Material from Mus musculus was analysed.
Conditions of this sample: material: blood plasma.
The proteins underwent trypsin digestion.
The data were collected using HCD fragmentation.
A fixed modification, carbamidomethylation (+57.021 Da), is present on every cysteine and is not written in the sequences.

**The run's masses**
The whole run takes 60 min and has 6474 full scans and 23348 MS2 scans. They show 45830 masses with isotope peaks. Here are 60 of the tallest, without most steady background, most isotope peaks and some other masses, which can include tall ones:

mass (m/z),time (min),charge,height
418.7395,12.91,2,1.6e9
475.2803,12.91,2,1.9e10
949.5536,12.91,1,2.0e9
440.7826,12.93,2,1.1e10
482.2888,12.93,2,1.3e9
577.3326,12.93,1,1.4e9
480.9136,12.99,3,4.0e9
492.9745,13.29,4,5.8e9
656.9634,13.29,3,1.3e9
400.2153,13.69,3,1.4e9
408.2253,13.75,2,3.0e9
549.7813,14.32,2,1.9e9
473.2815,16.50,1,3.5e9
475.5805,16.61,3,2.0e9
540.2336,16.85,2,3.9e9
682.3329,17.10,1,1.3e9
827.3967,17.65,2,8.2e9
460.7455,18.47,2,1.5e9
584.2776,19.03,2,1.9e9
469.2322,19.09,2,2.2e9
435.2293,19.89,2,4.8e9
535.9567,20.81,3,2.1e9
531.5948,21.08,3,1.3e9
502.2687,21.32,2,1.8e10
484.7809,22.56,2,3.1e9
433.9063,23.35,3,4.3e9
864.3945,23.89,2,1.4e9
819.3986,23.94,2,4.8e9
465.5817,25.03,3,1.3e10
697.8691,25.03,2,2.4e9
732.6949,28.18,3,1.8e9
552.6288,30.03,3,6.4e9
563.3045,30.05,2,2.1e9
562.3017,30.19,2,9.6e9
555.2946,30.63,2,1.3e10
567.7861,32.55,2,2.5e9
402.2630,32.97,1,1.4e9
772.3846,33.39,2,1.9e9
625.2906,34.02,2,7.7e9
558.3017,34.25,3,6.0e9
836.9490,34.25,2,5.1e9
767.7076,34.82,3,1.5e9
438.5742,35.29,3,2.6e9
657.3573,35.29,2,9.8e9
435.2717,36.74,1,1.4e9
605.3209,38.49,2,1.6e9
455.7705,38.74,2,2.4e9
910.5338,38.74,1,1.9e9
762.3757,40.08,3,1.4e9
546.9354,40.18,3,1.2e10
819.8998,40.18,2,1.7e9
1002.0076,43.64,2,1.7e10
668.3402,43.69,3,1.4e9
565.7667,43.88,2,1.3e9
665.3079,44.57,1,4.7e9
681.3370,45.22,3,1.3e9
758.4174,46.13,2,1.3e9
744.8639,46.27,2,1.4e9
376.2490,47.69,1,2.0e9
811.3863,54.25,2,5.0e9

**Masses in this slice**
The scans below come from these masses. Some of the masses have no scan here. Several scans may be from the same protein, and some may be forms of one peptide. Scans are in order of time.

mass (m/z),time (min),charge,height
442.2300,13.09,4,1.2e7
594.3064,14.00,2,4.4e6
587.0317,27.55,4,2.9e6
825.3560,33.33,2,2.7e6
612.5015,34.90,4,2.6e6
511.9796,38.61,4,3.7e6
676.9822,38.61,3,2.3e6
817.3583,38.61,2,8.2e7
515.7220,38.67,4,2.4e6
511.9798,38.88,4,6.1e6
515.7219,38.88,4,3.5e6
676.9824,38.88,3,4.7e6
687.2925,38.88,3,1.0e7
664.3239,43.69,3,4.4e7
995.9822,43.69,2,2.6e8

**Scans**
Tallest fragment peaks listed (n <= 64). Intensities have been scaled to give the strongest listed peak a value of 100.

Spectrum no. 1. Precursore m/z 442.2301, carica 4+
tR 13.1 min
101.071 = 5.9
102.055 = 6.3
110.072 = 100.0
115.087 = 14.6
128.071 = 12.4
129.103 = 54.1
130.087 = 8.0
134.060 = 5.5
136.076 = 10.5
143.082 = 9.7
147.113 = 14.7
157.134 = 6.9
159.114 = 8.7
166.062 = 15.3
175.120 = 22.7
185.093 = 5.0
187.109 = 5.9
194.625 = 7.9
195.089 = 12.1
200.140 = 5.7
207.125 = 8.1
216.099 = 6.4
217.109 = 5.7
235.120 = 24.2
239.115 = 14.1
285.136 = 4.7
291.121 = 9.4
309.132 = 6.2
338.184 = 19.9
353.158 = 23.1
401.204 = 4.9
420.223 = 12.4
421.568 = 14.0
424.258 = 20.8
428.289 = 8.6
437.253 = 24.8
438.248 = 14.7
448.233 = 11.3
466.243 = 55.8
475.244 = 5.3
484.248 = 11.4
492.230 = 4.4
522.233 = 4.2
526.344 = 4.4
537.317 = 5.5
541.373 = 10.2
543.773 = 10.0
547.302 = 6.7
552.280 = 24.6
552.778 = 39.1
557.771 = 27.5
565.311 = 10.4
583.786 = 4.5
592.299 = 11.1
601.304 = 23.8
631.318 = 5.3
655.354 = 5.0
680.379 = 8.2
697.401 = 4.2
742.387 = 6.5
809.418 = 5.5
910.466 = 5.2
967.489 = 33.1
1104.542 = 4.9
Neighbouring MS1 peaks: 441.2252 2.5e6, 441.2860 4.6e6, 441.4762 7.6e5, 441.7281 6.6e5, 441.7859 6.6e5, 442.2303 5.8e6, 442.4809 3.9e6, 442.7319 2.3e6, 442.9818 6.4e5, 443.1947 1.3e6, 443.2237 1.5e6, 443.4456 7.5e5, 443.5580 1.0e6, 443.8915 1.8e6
Fragment matches: 110.072 (Imm-H), 466.243 (b4), 552.778 (y9++), 967.489 (y8), 437.253 (y3), 552.280 (y4), 235.120 (internal-PH), 601.304 (y10++), 353.158 (b3), 175.120 (y1), 424.258 (internal-NLVP), 338.184 (y2), 438.248 (a4), 239.115 (b2), 420.223 (y3-NH3), 195.089 (internal-HG), 484.248 (y8++), 448.233 (b4-H2O), 592.299 (y10-H2O++), 136.076 (Imm-Y), 565.311 (b5), 543.773 (b10++), 680.379 (y5), 207.125 (internal-PH-CO), 547.302 (b5-H2O), 216.099 (internal-TN), 102.055 (Imm-E), 537.317 (a5), 809.418 (y6), 475.244 (y8-H2O++), 910.466 (y7), 1104.542 (y9), 401.204 (y10+++), 522.233 (internal-PHGTE)
Proposed peptide: HTNLVPHGTEKDVYR (99%)

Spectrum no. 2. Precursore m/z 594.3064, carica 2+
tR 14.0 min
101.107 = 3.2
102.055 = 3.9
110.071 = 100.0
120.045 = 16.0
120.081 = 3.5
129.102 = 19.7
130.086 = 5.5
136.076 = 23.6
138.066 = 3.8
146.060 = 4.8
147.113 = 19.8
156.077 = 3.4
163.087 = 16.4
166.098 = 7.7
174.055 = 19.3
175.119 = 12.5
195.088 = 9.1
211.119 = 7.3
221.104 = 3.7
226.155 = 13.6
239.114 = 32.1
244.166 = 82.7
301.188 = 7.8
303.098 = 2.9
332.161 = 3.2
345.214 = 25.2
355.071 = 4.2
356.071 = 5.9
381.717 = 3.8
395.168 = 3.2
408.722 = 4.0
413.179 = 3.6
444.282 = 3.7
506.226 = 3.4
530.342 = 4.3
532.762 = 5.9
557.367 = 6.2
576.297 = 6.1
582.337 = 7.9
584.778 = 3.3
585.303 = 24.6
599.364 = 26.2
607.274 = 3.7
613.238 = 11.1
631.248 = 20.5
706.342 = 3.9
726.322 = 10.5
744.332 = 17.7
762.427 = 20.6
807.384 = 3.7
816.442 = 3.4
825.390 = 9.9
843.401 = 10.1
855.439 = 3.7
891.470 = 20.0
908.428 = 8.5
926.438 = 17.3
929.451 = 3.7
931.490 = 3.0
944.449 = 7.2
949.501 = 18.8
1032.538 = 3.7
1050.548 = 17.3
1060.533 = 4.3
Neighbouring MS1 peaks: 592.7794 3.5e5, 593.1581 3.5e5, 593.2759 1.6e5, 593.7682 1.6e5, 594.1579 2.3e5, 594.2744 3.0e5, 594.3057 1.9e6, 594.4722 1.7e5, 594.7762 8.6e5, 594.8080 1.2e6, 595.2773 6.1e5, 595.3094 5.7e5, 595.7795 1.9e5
Fragment matches: 110.071 (Imm-H), 244.166 (y2), 239.114 (b2), 345.214 (y3), 585.303 (p-H2O++), 631.248 (b5), 147.113 (y1), 129.102 (y1-H2O), 949.501 (y8), 744.332 (b6), 926.438 (b8-H2O), 1050.548 (y9), 226.155 (y2-H2O), 613.238 (b5-H2O), 726.322 (b6-H2O), 843.401 (b7), 825.390 (b7-H2O), 211.119 (a2), 944.449 (b8), 557.367 (y5), 130.086 (y1-NH3), 1032.538 (y9-H2O), 221.104 (b2-H2O), 444.282 (y4), 413.179 (b4), 506.226 (internal-SSW[+31.9898]L), 332.161 (internal-W[+31.9898]L), 395.168 (b4-H2O), 101.107 (Imm-K), 931.490 (y8-H2O)
Proposed peptide: HTSSW[+31.9898]LVTPK (90%)

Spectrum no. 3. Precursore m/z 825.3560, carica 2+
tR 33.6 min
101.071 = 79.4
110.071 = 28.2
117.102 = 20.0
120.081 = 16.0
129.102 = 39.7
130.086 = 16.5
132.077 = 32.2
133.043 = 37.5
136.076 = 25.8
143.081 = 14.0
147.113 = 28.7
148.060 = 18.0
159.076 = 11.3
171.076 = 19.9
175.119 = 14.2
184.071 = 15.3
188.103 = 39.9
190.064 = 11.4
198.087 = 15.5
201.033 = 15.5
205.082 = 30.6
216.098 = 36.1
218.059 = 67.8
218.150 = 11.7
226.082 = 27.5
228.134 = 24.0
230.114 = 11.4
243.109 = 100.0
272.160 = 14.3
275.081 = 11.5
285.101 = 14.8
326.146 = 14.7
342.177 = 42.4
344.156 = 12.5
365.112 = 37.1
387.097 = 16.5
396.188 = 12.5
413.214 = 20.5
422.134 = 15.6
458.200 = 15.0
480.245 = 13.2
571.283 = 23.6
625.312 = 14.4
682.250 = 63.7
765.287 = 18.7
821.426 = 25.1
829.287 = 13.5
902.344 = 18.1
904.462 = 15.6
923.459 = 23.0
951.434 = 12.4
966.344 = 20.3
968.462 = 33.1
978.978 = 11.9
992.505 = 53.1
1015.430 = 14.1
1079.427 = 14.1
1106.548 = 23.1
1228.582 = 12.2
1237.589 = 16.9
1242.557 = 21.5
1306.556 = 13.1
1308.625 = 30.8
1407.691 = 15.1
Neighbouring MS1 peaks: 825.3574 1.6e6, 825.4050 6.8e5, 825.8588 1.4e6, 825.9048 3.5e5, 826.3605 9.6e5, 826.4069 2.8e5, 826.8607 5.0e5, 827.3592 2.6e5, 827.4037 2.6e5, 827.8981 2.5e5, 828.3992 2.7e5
Fragment matches: 101.071 (Imm-Q), 682.250 (y6), 188.103 (a2), 133.043 (Imm-C(cam)), 365.112 (y3), 216.098 (b2), 968.462 (b8), 205.082 (y2), 110.071 (Imm-H), 136.076 (Imm-Y), 821.426 (b7), 571.283 (b5), 1242.557 (y11-CH4SO), 966.344 (y8), 765.287 (y7-CH4SO), 902.344 (y8-CH4SO), 148.060 (y1), 422.134 (y4), 904.462 (b8-CH4SO), 198.087 (b2-H2O), 458.200 (b4), 326.146 (b3-H2O), 1079.427 (y9), 1015.430 (y9-CH4SO), 829.287 (y7), 1306.556 (y11), 344.156 (b3), 951.434 (b8-NH3), 1228.582 (b10), 275.081 (internal-GCG)
Proposed peptide: NTQNLLHM[+15.9949]PYGCGE (99%)

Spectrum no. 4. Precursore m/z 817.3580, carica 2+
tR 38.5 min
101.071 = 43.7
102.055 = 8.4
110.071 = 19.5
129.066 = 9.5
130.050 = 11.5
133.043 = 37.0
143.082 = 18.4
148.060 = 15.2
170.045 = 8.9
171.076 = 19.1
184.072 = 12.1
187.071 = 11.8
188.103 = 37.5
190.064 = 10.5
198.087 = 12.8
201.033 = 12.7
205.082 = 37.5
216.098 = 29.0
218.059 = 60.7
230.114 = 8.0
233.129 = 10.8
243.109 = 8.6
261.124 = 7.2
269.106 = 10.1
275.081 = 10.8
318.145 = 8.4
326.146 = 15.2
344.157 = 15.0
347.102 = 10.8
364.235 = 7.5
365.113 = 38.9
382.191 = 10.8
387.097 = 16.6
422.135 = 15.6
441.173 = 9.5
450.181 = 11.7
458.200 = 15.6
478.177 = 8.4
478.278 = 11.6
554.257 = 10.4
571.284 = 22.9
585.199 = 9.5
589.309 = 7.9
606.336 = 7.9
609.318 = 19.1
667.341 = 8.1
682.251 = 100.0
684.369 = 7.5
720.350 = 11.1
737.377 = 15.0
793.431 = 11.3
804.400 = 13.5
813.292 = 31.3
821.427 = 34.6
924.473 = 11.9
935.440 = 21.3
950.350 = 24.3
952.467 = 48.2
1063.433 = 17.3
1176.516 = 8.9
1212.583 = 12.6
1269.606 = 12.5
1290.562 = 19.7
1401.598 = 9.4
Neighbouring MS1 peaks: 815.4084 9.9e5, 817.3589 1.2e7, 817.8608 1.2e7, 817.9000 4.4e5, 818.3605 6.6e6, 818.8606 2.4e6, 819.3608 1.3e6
Relative to scan 3, the neutral mass is about 16.00 Da lighter. Recurring here: scan 3's b4, b5, b7, y1, y2, y3, y4 and y6. Moved by the same mass: scan 3's b8 to 952.467, b10 to 1212.583, y7 to 813.292, y8 to 950.350, y9 to 1063.433.
Fragment matches: 682.251 (y6), 218.059 (internal-GC), 952.467 (b8), 101.071 (Imm-Q), 365.113 (y3), 188.103 (a2), 205.082 (y2), 133.043 (Imm-C(cam)), 821.427 (b7), 813.292 (y7), 216.098 (b2), 950.350 (y8), 571.284 (b5), 935.440 (b8-NH3), 1290.562 (y11), 110.071 (Imm-H), 1063.433 (y9), 458.200 (b4), 422.135 (y4), 148.060 (y1), 326.146 (b3-H2O), 344.157 (b3), 804.400 (b7-NH3), 198.087 (b2-H2O), 1212.583 (b10), 1269.606 (b11), 924.473 (a8), 187.071 (y2-H2O), 478.278 (internal-NLLH), 130.050 (y1-H2O), 793.431 (a7), 233.129 (internal-PY-CO), 347.102 (y3-H2O), 275.081 (internal-GCG), 382.191 (internal-LHM), 190.064 (internal-GC-CO), 554.257 (b5-NH3), 269.106 (internal-HM), 585.199 (y5), 441.173 (b4-NH3), 1401.598 (y12-NH3), 1176.516 (y10), 243.109 (internal-QN), 102.055 (Imm-E), 318.145 (internal-PYG), 478.177 (internal-PYGC), 667.341 (b6-NH3), 230.114 (internal-TQ), 364.235 (internal-LLH), 684.369 (b6), 261.124 (internal-PY)
Proposed peptide: NTQNLLHMPYGCGE (99%)

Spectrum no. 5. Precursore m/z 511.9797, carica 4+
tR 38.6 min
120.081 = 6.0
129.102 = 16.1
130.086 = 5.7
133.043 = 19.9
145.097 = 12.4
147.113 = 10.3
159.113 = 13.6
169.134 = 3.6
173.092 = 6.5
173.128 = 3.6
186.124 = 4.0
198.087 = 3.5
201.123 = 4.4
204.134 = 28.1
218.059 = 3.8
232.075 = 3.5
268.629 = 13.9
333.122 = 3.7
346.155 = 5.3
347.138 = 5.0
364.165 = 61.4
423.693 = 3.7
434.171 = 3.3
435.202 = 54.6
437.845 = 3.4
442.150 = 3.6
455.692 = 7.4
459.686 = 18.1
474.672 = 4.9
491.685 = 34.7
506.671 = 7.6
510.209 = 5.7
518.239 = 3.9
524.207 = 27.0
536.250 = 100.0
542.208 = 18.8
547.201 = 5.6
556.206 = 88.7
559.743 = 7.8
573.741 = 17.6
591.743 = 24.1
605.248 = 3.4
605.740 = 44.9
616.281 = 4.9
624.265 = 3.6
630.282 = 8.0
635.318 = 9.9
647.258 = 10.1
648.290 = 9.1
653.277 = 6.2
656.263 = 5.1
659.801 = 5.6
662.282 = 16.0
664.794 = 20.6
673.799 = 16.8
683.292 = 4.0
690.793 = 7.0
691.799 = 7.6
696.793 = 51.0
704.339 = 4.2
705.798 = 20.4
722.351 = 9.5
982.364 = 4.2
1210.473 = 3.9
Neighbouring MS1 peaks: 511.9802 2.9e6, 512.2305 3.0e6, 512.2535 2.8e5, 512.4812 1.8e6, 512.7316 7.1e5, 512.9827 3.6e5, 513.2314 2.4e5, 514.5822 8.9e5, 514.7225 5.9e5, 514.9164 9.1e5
Fragment matches: 536.250 (y5), 364.165 (y3), 435.202 (y4), 204.134 (y2), 133.043 (Imm-C(cam)), 129.102 (y1-H2O), 268.629 (y5++), 147.113 (y1), 635.318 (y6), 722.351 (y7), 130.086 (y1-NH3), 346.155 (y3-H2O), 347.138 (y3-NH3), 616.281 (b6), 704.339 (y7-H2O), 982.364 (b9), 186.124 (y2-H2O), 518.239 (y5-H2O), 1210.473 (b11), 333.122 (internal-NAM[+15.9949]), 169.134 (a2)
Proposed peptide: VPNAM[+15.9949]SVNDEVLSVTACGK with a calcium ion in place of two protons (+37.947 Da); the site is not settled (80%) / VP[+15.9949]NAMSVNDEVLSVTACGK with a calcium ion in place of two protons (+37.947 Da) (unlocalised) (10%)
Same sequence; the site is what is uncertain.

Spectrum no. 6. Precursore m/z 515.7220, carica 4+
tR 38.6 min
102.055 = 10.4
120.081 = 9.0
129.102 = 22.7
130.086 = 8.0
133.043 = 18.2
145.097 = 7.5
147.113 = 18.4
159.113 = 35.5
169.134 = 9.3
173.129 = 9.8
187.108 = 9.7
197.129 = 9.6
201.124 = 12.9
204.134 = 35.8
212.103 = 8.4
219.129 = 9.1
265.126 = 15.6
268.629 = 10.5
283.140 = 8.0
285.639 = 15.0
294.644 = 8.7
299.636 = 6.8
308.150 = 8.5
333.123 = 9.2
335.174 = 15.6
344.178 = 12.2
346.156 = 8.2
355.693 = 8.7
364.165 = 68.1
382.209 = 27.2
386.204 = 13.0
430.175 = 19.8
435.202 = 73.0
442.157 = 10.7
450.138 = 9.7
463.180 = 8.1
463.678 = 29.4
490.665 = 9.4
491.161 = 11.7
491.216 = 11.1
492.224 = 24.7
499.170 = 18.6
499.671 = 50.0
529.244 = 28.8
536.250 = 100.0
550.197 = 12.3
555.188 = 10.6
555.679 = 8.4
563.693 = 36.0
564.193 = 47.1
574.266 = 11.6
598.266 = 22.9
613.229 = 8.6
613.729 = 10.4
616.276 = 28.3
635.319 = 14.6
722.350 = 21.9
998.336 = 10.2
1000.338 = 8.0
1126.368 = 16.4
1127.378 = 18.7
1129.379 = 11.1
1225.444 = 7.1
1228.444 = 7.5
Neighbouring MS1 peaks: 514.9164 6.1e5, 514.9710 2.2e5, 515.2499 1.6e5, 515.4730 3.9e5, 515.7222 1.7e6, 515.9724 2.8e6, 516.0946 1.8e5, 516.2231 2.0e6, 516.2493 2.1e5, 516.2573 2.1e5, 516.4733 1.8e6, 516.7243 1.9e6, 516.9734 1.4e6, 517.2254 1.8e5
Fragment matches: 536.250 (y5), 435.202 (y4), 364.165 (y3), 204.134 (y2), 529.244 (b5), 616.276 (b6), 382.209 (b4), 598.266 (b6-H2O), 129.102 (y1-H2O), 722.350 (y7), 430.175 (internal-PNAM[+15.9949]), 1127.378 (b10 M+1), 147.113 (y1), 133.043 (Imm-C(cam)), 1126.368 (b10), 635.319 (y6), 201.124 (internal-LS), 268.629 (y5++), 102.055 (Imm-E), 173.129 (internal-LS-CO), 187.108 (y2-NH3), 197.129 (b2), 169.134 (a2), 333.123 (internal-NAM[+15.9949]), 212.103 (internal-PN), 346.156 (y3-H2O), 130.086 (y1-NH3), 283.140 (internal-PNA), 1225.444 (b11)
Proposed peptide: VPNAM[+15.9949]SVNDEVLSVTACGK and an iron(III) ion in place of three protons (+52.911 Da), position not fixed by the fragments (85%)

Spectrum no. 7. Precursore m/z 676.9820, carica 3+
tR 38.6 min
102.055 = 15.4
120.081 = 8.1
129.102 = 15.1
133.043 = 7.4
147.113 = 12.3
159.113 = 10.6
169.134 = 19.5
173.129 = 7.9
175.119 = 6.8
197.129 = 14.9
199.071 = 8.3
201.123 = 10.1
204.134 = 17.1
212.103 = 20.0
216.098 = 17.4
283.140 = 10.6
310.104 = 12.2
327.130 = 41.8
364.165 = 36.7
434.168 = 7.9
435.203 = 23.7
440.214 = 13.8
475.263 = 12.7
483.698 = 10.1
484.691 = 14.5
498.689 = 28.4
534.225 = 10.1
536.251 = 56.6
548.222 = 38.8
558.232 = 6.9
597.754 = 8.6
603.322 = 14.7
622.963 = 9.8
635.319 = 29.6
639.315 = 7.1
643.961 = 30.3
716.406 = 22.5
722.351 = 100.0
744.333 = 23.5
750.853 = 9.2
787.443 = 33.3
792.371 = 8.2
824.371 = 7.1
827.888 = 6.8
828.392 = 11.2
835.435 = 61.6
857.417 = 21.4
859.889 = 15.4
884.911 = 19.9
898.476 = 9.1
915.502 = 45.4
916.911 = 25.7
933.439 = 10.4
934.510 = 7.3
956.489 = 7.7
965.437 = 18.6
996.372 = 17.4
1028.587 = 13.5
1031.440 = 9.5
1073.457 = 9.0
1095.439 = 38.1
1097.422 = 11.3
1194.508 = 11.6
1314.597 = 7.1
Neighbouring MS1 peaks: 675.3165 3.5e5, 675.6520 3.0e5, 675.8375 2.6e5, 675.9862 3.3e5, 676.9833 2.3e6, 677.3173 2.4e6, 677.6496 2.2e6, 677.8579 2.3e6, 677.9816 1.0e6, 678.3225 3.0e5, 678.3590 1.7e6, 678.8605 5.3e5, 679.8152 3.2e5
Relative to scan 6, the neutral mass is about 30.93 Da lighter. Shared peaks include scan 6's b2, y1, y2, y3, y4, y5, y6 and y7. Moved by the same mass: scan 6's b10 to 1095.439, b11 to 1194.508.
Fragment matches: 722.351 (y7), 835.435 (y8), 536.251 (y5), 1095.439 (b10), 364.165 (y3), 643.961 (y18+++), 635.319 (y6), 916.911 (y17++), 435.203 (y4), 212.103 (internal-PN), 884.911 (y17-CH4SO++), 169.134 (a2), 965.437 (y18++), 204.134 (y2), 859.889 (y16++), 129.102 (y1-H2O), 197.129 (b2), 147.113 (y1), 1194.508 (b11), 828.392 (y16-CH4SO++ M+1), 283.140 (internal-PNA), 933.439 (y18-CH4SO++), 201.123 (internal-LS), 1031.440 (b10-CH4SO), 750.853 (y14++), 792.371 (y15-CH4SO++), 173.129 (internal-LS-CO), 133.043 (Imm-C(cam)), 934.510 (y9), 1314.597 (y12), 824.371 (y15++), 827.888 (y16-CH4SO++)
Proposed peptide: VPNAM[+15.9949]SVNDEVLSVTACGK and a sodium ion in place of a proton (+21.982 Da), position not fixed by the fragments (90%)

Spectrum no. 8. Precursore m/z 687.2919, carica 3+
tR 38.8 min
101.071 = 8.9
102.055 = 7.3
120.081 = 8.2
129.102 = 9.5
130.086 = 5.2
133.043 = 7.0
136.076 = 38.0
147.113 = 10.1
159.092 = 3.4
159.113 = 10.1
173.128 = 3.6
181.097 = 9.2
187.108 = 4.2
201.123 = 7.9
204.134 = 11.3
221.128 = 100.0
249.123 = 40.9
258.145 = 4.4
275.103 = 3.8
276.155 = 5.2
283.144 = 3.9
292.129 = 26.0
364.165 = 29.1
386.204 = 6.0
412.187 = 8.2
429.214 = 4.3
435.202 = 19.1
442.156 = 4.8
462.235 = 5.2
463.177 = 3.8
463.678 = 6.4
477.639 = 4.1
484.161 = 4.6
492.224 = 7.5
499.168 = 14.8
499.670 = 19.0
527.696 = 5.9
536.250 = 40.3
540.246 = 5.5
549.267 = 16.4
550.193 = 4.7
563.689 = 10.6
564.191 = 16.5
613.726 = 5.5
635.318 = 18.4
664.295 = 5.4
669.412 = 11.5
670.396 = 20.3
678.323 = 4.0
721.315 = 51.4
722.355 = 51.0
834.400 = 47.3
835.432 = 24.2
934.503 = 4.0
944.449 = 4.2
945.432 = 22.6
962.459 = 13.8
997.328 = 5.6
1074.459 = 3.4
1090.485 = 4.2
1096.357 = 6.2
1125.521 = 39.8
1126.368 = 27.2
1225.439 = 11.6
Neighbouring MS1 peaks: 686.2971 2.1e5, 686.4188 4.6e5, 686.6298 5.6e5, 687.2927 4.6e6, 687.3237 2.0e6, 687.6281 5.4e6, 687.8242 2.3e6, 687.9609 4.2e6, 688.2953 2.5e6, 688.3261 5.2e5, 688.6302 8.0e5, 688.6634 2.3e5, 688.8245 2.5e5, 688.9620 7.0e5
Same neutral mass as scan 6, at another charge and at about the same time. Recurring here: that scan's b11, y1, y2, y3, y4, y5, y6 and y7.
Fragment matches: 722.355 (y7), 536.250 (y5), 364.165 (y3), 1126.368 (b10), 835.432 (y8), 435.202 (y4), 635.318 (y6), 1225.439 (b11), 204.134 (y2), 147.113 (y1), 129.102 (y1-H2O), 102.055 (Imm-E), 133.043 (Imm-C(cam)), 997.328 (b9), 130.086 (y1-NH3), 187.108 (y2-NH3), 934.503 (y9)
Proposed peptide: VPNAM[+15.9949]SVNDEVLSVTACGK + an iron(III) ion in place of three protons (+52.911 Da) (site open) (80%) / VP[+15.9949]NAMSVNDEVLSVTACGK with an iron(III) ion in place of three protons (+52.911 Da) (unlocalised) (10%)
Same sequence; the site is what is uncertain.

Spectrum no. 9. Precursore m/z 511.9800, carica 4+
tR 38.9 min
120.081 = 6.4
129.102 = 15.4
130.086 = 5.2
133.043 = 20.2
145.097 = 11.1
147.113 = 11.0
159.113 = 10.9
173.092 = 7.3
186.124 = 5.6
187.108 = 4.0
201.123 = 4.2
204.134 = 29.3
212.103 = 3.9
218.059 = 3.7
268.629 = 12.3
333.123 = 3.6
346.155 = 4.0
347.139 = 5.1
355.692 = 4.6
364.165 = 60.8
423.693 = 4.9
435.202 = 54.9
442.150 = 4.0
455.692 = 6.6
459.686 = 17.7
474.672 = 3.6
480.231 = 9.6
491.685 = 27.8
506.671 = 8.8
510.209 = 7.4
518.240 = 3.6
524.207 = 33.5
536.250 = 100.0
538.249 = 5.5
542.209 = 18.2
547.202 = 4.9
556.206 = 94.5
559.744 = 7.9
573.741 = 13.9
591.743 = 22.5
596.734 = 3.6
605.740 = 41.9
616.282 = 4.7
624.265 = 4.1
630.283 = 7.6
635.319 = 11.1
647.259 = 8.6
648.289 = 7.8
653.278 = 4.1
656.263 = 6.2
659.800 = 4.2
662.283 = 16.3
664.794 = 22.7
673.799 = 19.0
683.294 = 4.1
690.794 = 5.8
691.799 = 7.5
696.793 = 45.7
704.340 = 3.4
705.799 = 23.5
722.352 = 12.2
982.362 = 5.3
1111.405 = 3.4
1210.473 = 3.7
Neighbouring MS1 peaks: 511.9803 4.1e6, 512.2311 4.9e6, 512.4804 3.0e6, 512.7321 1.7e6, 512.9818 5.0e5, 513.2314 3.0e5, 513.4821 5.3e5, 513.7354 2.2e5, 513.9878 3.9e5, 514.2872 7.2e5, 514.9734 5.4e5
Compared with scan 6, the neutral mass is about 14.97 Da lighter. The peaks in common include scan 6's y1, y2, y3, y4, y5, y5++, y6 and y7. Shifted by that mass: scan 6's b10 to 1111.405, b11 to 1210.473.
Fragment matches: 536.250 (y5), 364.165 (y3), 435.202 (y4), 204.134 (y2), 133.043 (Imm-C(cam)), 129.102 (y1-H2O), 268.629 (y5++), 722.352 (y7), 635.319 (y6), 147.113 (y1), 186.124 (y2-H2O), 982.362 (b9), 130.086 (y1-NH3), 347.139 (y3-NH3), 616.282 (b6), 346.155 (y3-H2O), 187.108 (y2-NH3), 1210.473 (b11), 333.123 (internal-NAM[+15.9949]), 518.240 (y5-H2O), 1111.405 (b10), 704.340 (y7-H2O)
Proposed peptide: VPNAM[+15.9949]SVNDEVLSVTACGK with a calcium ion in place of two protons (+37.947 Da); the site is not settled (80%) / VP[+15.9949]NAMSVNDEVLSVTACGK with a calcium ion in place of two protons (+37.947 Da) (unlocalised) (10%)
Same sequence; the site is what is uncertain.

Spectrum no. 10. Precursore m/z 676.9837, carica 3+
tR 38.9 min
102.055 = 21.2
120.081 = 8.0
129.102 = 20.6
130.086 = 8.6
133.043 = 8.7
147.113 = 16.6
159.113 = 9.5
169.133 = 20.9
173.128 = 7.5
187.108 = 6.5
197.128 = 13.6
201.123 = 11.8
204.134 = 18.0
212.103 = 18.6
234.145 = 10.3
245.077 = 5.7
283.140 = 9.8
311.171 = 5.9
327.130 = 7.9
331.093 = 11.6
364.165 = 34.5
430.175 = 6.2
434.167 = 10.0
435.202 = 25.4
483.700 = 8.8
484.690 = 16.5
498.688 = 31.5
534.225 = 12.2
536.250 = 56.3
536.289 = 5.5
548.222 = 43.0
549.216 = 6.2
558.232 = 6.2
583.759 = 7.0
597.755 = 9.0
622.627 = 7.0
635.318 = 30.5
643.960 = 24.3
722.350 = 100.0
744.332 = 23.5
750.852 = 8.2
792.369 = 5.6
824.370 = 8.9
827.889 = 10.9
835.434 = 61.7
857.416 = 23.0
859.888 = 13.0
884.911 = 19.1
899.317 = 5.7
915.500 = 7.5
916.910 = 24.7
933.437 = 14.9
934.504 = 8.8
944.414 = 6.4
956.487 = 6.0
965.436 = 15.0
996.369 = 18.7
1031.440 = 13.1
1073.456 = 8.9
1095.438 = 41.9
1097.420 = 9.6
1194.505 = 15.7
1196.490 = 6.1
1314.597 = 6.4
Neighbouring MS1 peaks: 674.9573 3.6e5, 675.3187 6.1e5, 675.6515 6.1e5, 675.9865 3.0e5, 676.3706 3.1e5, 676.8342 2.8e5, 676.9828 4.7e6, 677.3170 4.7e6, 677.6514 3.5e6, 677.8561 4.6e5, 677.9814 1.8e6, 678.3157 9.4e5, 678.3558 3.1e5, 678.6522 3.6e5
The same precursor as scan 7 and at about the same time. A modification may sit on another residue here, which would move the fragments between the two sites. Recurring here: that scan's y9, y12, y14++, y15++, y16++, y17++, y18++ and y18+++.
Fragment matches: 722.350 (y7), 835.434 (y8), 536.250 (y5), 1095.438 (b10), 364.165 (y3), 635.318 (y6), 435.202 (y4), 916.910 (y17++), 643.960 (y18+++), 102.055 (Imm-E), 169.133 (a2), 129.102 (y1-H2O), 884.911 (y17-CH4SO++), 212.103 (internal-PN), 204.134 (y2), 147.113 (y1), 1194.505 (b11), 965.436 (y18++), 933.437 (y18-CH4SO++), 197.128 (b2), 1031.440 (b10-CH4SO), 859.888 (y16++), 201.123 (internal-LS), 827.889 (y16-CH4SO++), 283.140 (internal-PNA), 824.370 (y15++), 934.504 (y9), 133.043 (Imm-C(cam)), 130.086 (y1-NH3), 750.852 (y14++), 173.128 (internal-LS-CO), 187.108 (y2-NH3), 1314.597 (y12), 430.175 (internal-PNAM[+15.9949]), 311.171 (b3), 792.369 (y15-CH4SO++)
Proposed peptide: VPNAM[+15.9949]SVNDEVLSVTACGK plus a sodium ion in place of a proton (+21.982 Da), site not determined (90%)

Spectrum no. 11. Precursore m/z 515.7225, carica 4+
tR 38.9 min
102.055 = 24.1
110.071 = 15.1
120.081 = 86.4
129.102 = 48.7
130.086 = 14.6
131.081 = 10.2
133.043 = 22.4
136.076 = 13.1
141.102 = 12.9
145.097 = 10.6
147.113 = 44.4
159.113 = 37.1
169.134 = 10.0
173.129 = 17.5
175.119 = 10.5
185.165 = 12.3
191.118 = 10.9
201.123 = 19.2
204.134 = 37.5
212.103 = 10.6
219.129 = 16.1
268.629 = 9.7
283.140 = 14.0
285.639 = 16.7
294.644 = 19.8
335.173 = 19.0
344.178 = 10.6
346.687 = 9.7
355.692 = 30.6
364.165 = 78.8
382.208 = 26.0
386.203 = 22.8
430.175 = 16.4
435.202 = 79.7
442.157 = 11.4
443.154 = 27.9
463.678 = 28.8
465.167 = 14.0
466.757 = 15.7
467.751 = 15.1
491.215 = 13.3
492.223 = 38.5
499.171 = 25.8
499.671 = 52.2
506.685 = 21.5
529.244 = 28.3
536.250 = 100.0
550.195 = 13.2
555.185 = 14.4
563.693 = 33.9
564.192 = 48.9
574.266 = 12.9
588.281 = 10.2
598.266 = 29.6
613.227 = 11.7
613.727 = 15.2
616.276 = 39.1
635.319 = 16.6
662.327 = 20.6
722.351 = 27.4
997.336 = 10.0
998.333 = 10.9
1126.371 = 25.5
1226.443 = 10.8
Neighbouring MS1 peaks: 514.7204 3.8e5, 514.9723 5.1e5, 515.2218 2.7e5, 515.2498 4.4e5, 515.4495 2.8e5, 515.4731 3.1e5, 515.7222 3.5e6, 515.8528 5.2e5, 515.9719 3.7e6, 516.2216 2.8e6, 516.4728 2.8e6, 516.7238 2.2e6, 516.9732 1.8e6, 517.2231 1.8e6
Same precursor as scan 6 and at about the same time. Shared peaks include that scan's y1, y2, y3, y4, y5, y5++, y6 and y7.
Fragment matches: 536.250 (y5), 435.202 (y4), 364.165 (y3), 129.102 (y1-H2O), 147.113 (y1), 616.276 (b6), 204.134 (y2), 598.266 (b6-H2O), 529.244 (b5), 722.351 (y7), 382.208 (b4), 1126.371 (b10), 102.055 (Imm-E), 133.043 (Imm-C(cam)), 635.319 (y6), 430.175 (internal-PNAM[+15.9949]), 467.751 (y9++), 130.086 (y1-NH3), 283.140 (internal-PNA), 588.281 (a6), 169.134 (a2), 268.629 (y5++)
Proposed peptide: VPNAM[+15.9949]SVNDEVLSVTACGK + an iron(III) ion in place of three protons (+52.911 Da) (site open) (85%)

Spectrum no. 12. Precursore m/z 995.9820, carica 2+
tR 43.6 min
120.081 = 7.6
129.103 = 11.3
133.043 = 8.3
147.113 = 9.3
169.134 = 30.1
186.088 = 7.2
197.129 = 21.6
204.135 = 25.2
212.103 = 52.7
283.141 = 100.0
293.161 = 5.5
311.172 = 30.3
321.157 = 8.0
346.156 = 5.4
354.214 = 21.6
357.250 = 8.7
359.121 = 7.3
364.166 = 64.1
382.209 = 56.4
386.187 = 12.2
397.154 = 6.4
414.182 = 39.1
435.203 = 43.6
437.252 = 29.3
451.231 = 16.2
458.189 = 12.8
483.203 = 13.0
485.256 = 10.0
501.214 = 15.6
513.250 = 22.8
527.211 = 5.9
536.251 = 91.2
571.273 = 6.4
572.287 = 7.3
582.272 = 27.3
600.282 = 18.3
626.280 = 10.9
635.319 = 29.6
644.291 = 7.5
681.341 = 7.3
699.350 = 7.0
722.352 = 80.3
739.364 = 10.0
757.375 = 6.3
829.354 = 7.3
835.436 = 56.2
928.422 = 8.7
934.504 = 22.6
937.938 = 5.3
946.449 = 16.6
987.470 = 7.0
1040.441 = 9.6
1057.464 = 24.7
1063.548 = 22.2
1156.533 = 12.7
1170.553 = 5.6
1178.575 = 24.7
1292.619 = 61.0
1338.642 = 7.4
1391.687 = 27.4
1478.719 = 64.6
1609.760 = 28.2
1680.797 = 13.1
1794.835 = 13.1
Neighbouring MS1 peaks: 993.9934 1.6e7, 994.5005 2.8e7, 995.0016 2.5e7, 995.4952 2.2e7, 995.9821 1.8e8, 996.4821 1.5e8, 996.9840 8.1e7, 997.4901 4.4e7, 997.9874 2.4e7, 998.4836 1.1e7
Compared with scan 7, this peptide measures about 37.97 Da lighter. Recurring here: scan 7's y2, y3, y4, y5, y6, y7, y8 and y9. Moved by the same mass, divided by the ion's charge: that scan's b10 to 1057.464, b11 to 1156.533, y18++ to 946.449.
Fragment matches: 283.141 (internal-PNA), 536.251 (y5), 722.352 (y7), 1478.719 (y14), 364.166 (y3), 1292.619 (y12), 382.209 (b4), 835.436 (y8), 212.103 (internal-PN), 435.203 (y4), 414.182 (internal-PNAM), 311.172 (b3), 169.134 (a2), 635.319 (y6), 1609.760 (y15), 1391.687 (y13), 582.272 (b6-H2O), 204.135 (y2), 1057.464 (b10), 1178.575 (y11), 513.250 (b5), 934.504 (y9), 1063.548 (y10), 197.129 (b2), 354.214 (a4), 600.282 (b6), 946.449 (y18++), 501.214 (internal-PNAMS), 1794.835 (y17), 1680.797 (y16), 458.189 (internal-VNDE), 1156.533 (b11), 129.103 (y1-H2O), 485.256 (a5), 1040.441 (b10-NH3), 147.113 (y1), 928.422 (b9), 133.043 (Imm-C(cam)), 1338.642 (b13-H2O), 359.121 (internal-NDE), 572.287 (a6), 681.341 (b7-H2O), 186.088 (internal-NA), 699.350 (b7), 987.470 (p-NH3++), 293.161 (b3-H2O), 346.156 (y3-H2O), 937.938 (y18-NH3++)
Proposed peptide: VPNAMSVNDEVLSVTACGK (99%)

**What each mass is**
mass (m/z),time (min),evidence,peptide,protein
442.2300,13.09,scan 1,HTNLVPHGTEKDVYR,Mug1
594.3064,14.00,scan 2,HTSSW[+31.9898]LVTPK,Mug1 (or a close relative)
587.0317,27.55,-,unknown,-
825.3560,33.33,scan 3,NTQNLLHM[+15.9949]PYGCGE,Mug1 (or a close relative)
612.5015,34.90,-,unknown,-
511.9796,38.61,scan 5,"VPNAM[+15.9949]SVNDEVLSVTACGK plus a calcium ion in place of two protons (+37.947 Da), site not determined (site uncertain)",Mug1
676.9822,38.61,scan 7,VPNAM[+15.9949]SVNDEVLSVTACGK + a sodium ion in place of a proton (+21.982 Da) (site open),Mug1
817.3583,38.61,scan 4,NTQNLLHMPYGCGE,Mug1 (or a close relative)
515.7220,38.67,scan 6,VPNAM[+15.9949]SVNDEVLSVTACGK with an iron(III) ion in place of three protons (+52.911 Da); the site is not settled,Mug1
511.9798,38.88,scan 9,"VPNAM[+15.9949]SVNDEVLSVTACGK and a calcium ion in place of two protons (+37.947 Da), position not fixed by the fragments (site uncertain)",Mug1
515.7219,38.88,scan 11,"VPNAM[+15.9949]SVNDEVLSVTACGK and an iron(III) ion in place of three protons (+52.911 Da), position not fixed by the fragments",Mug1
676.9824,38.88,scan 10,VPNAM[+15.9949]SVNDEVLSVTACGK + a sodium ion in place of a proton (+21.982 Da) (site open),Mug1
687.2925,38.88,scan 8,VPNAM[+15.9949]SVNDEVLSVTACGK with an iron(III) ion in place of three protons (+52.911 Da); the site is not settled (site uncertain),Mug1
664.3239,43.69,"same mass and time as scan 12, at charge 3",VPNAMSVNDEVLSVTACGK,Mug1
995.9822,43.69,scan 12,VPNAMSVNDEVLSVTACGK,Mug1

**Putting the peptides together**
- Scans 1, 2, 3, 4, 5, 6, 7, 8, 9, 10, 11 and 12: 4 peptides of Murinoglobulin-1 (Mug1, P28665). These scans cover residues 235-253, 645-659, 856-865 and 963-976 of its 1476 residues. 2 of the peptides could also come from a close relative.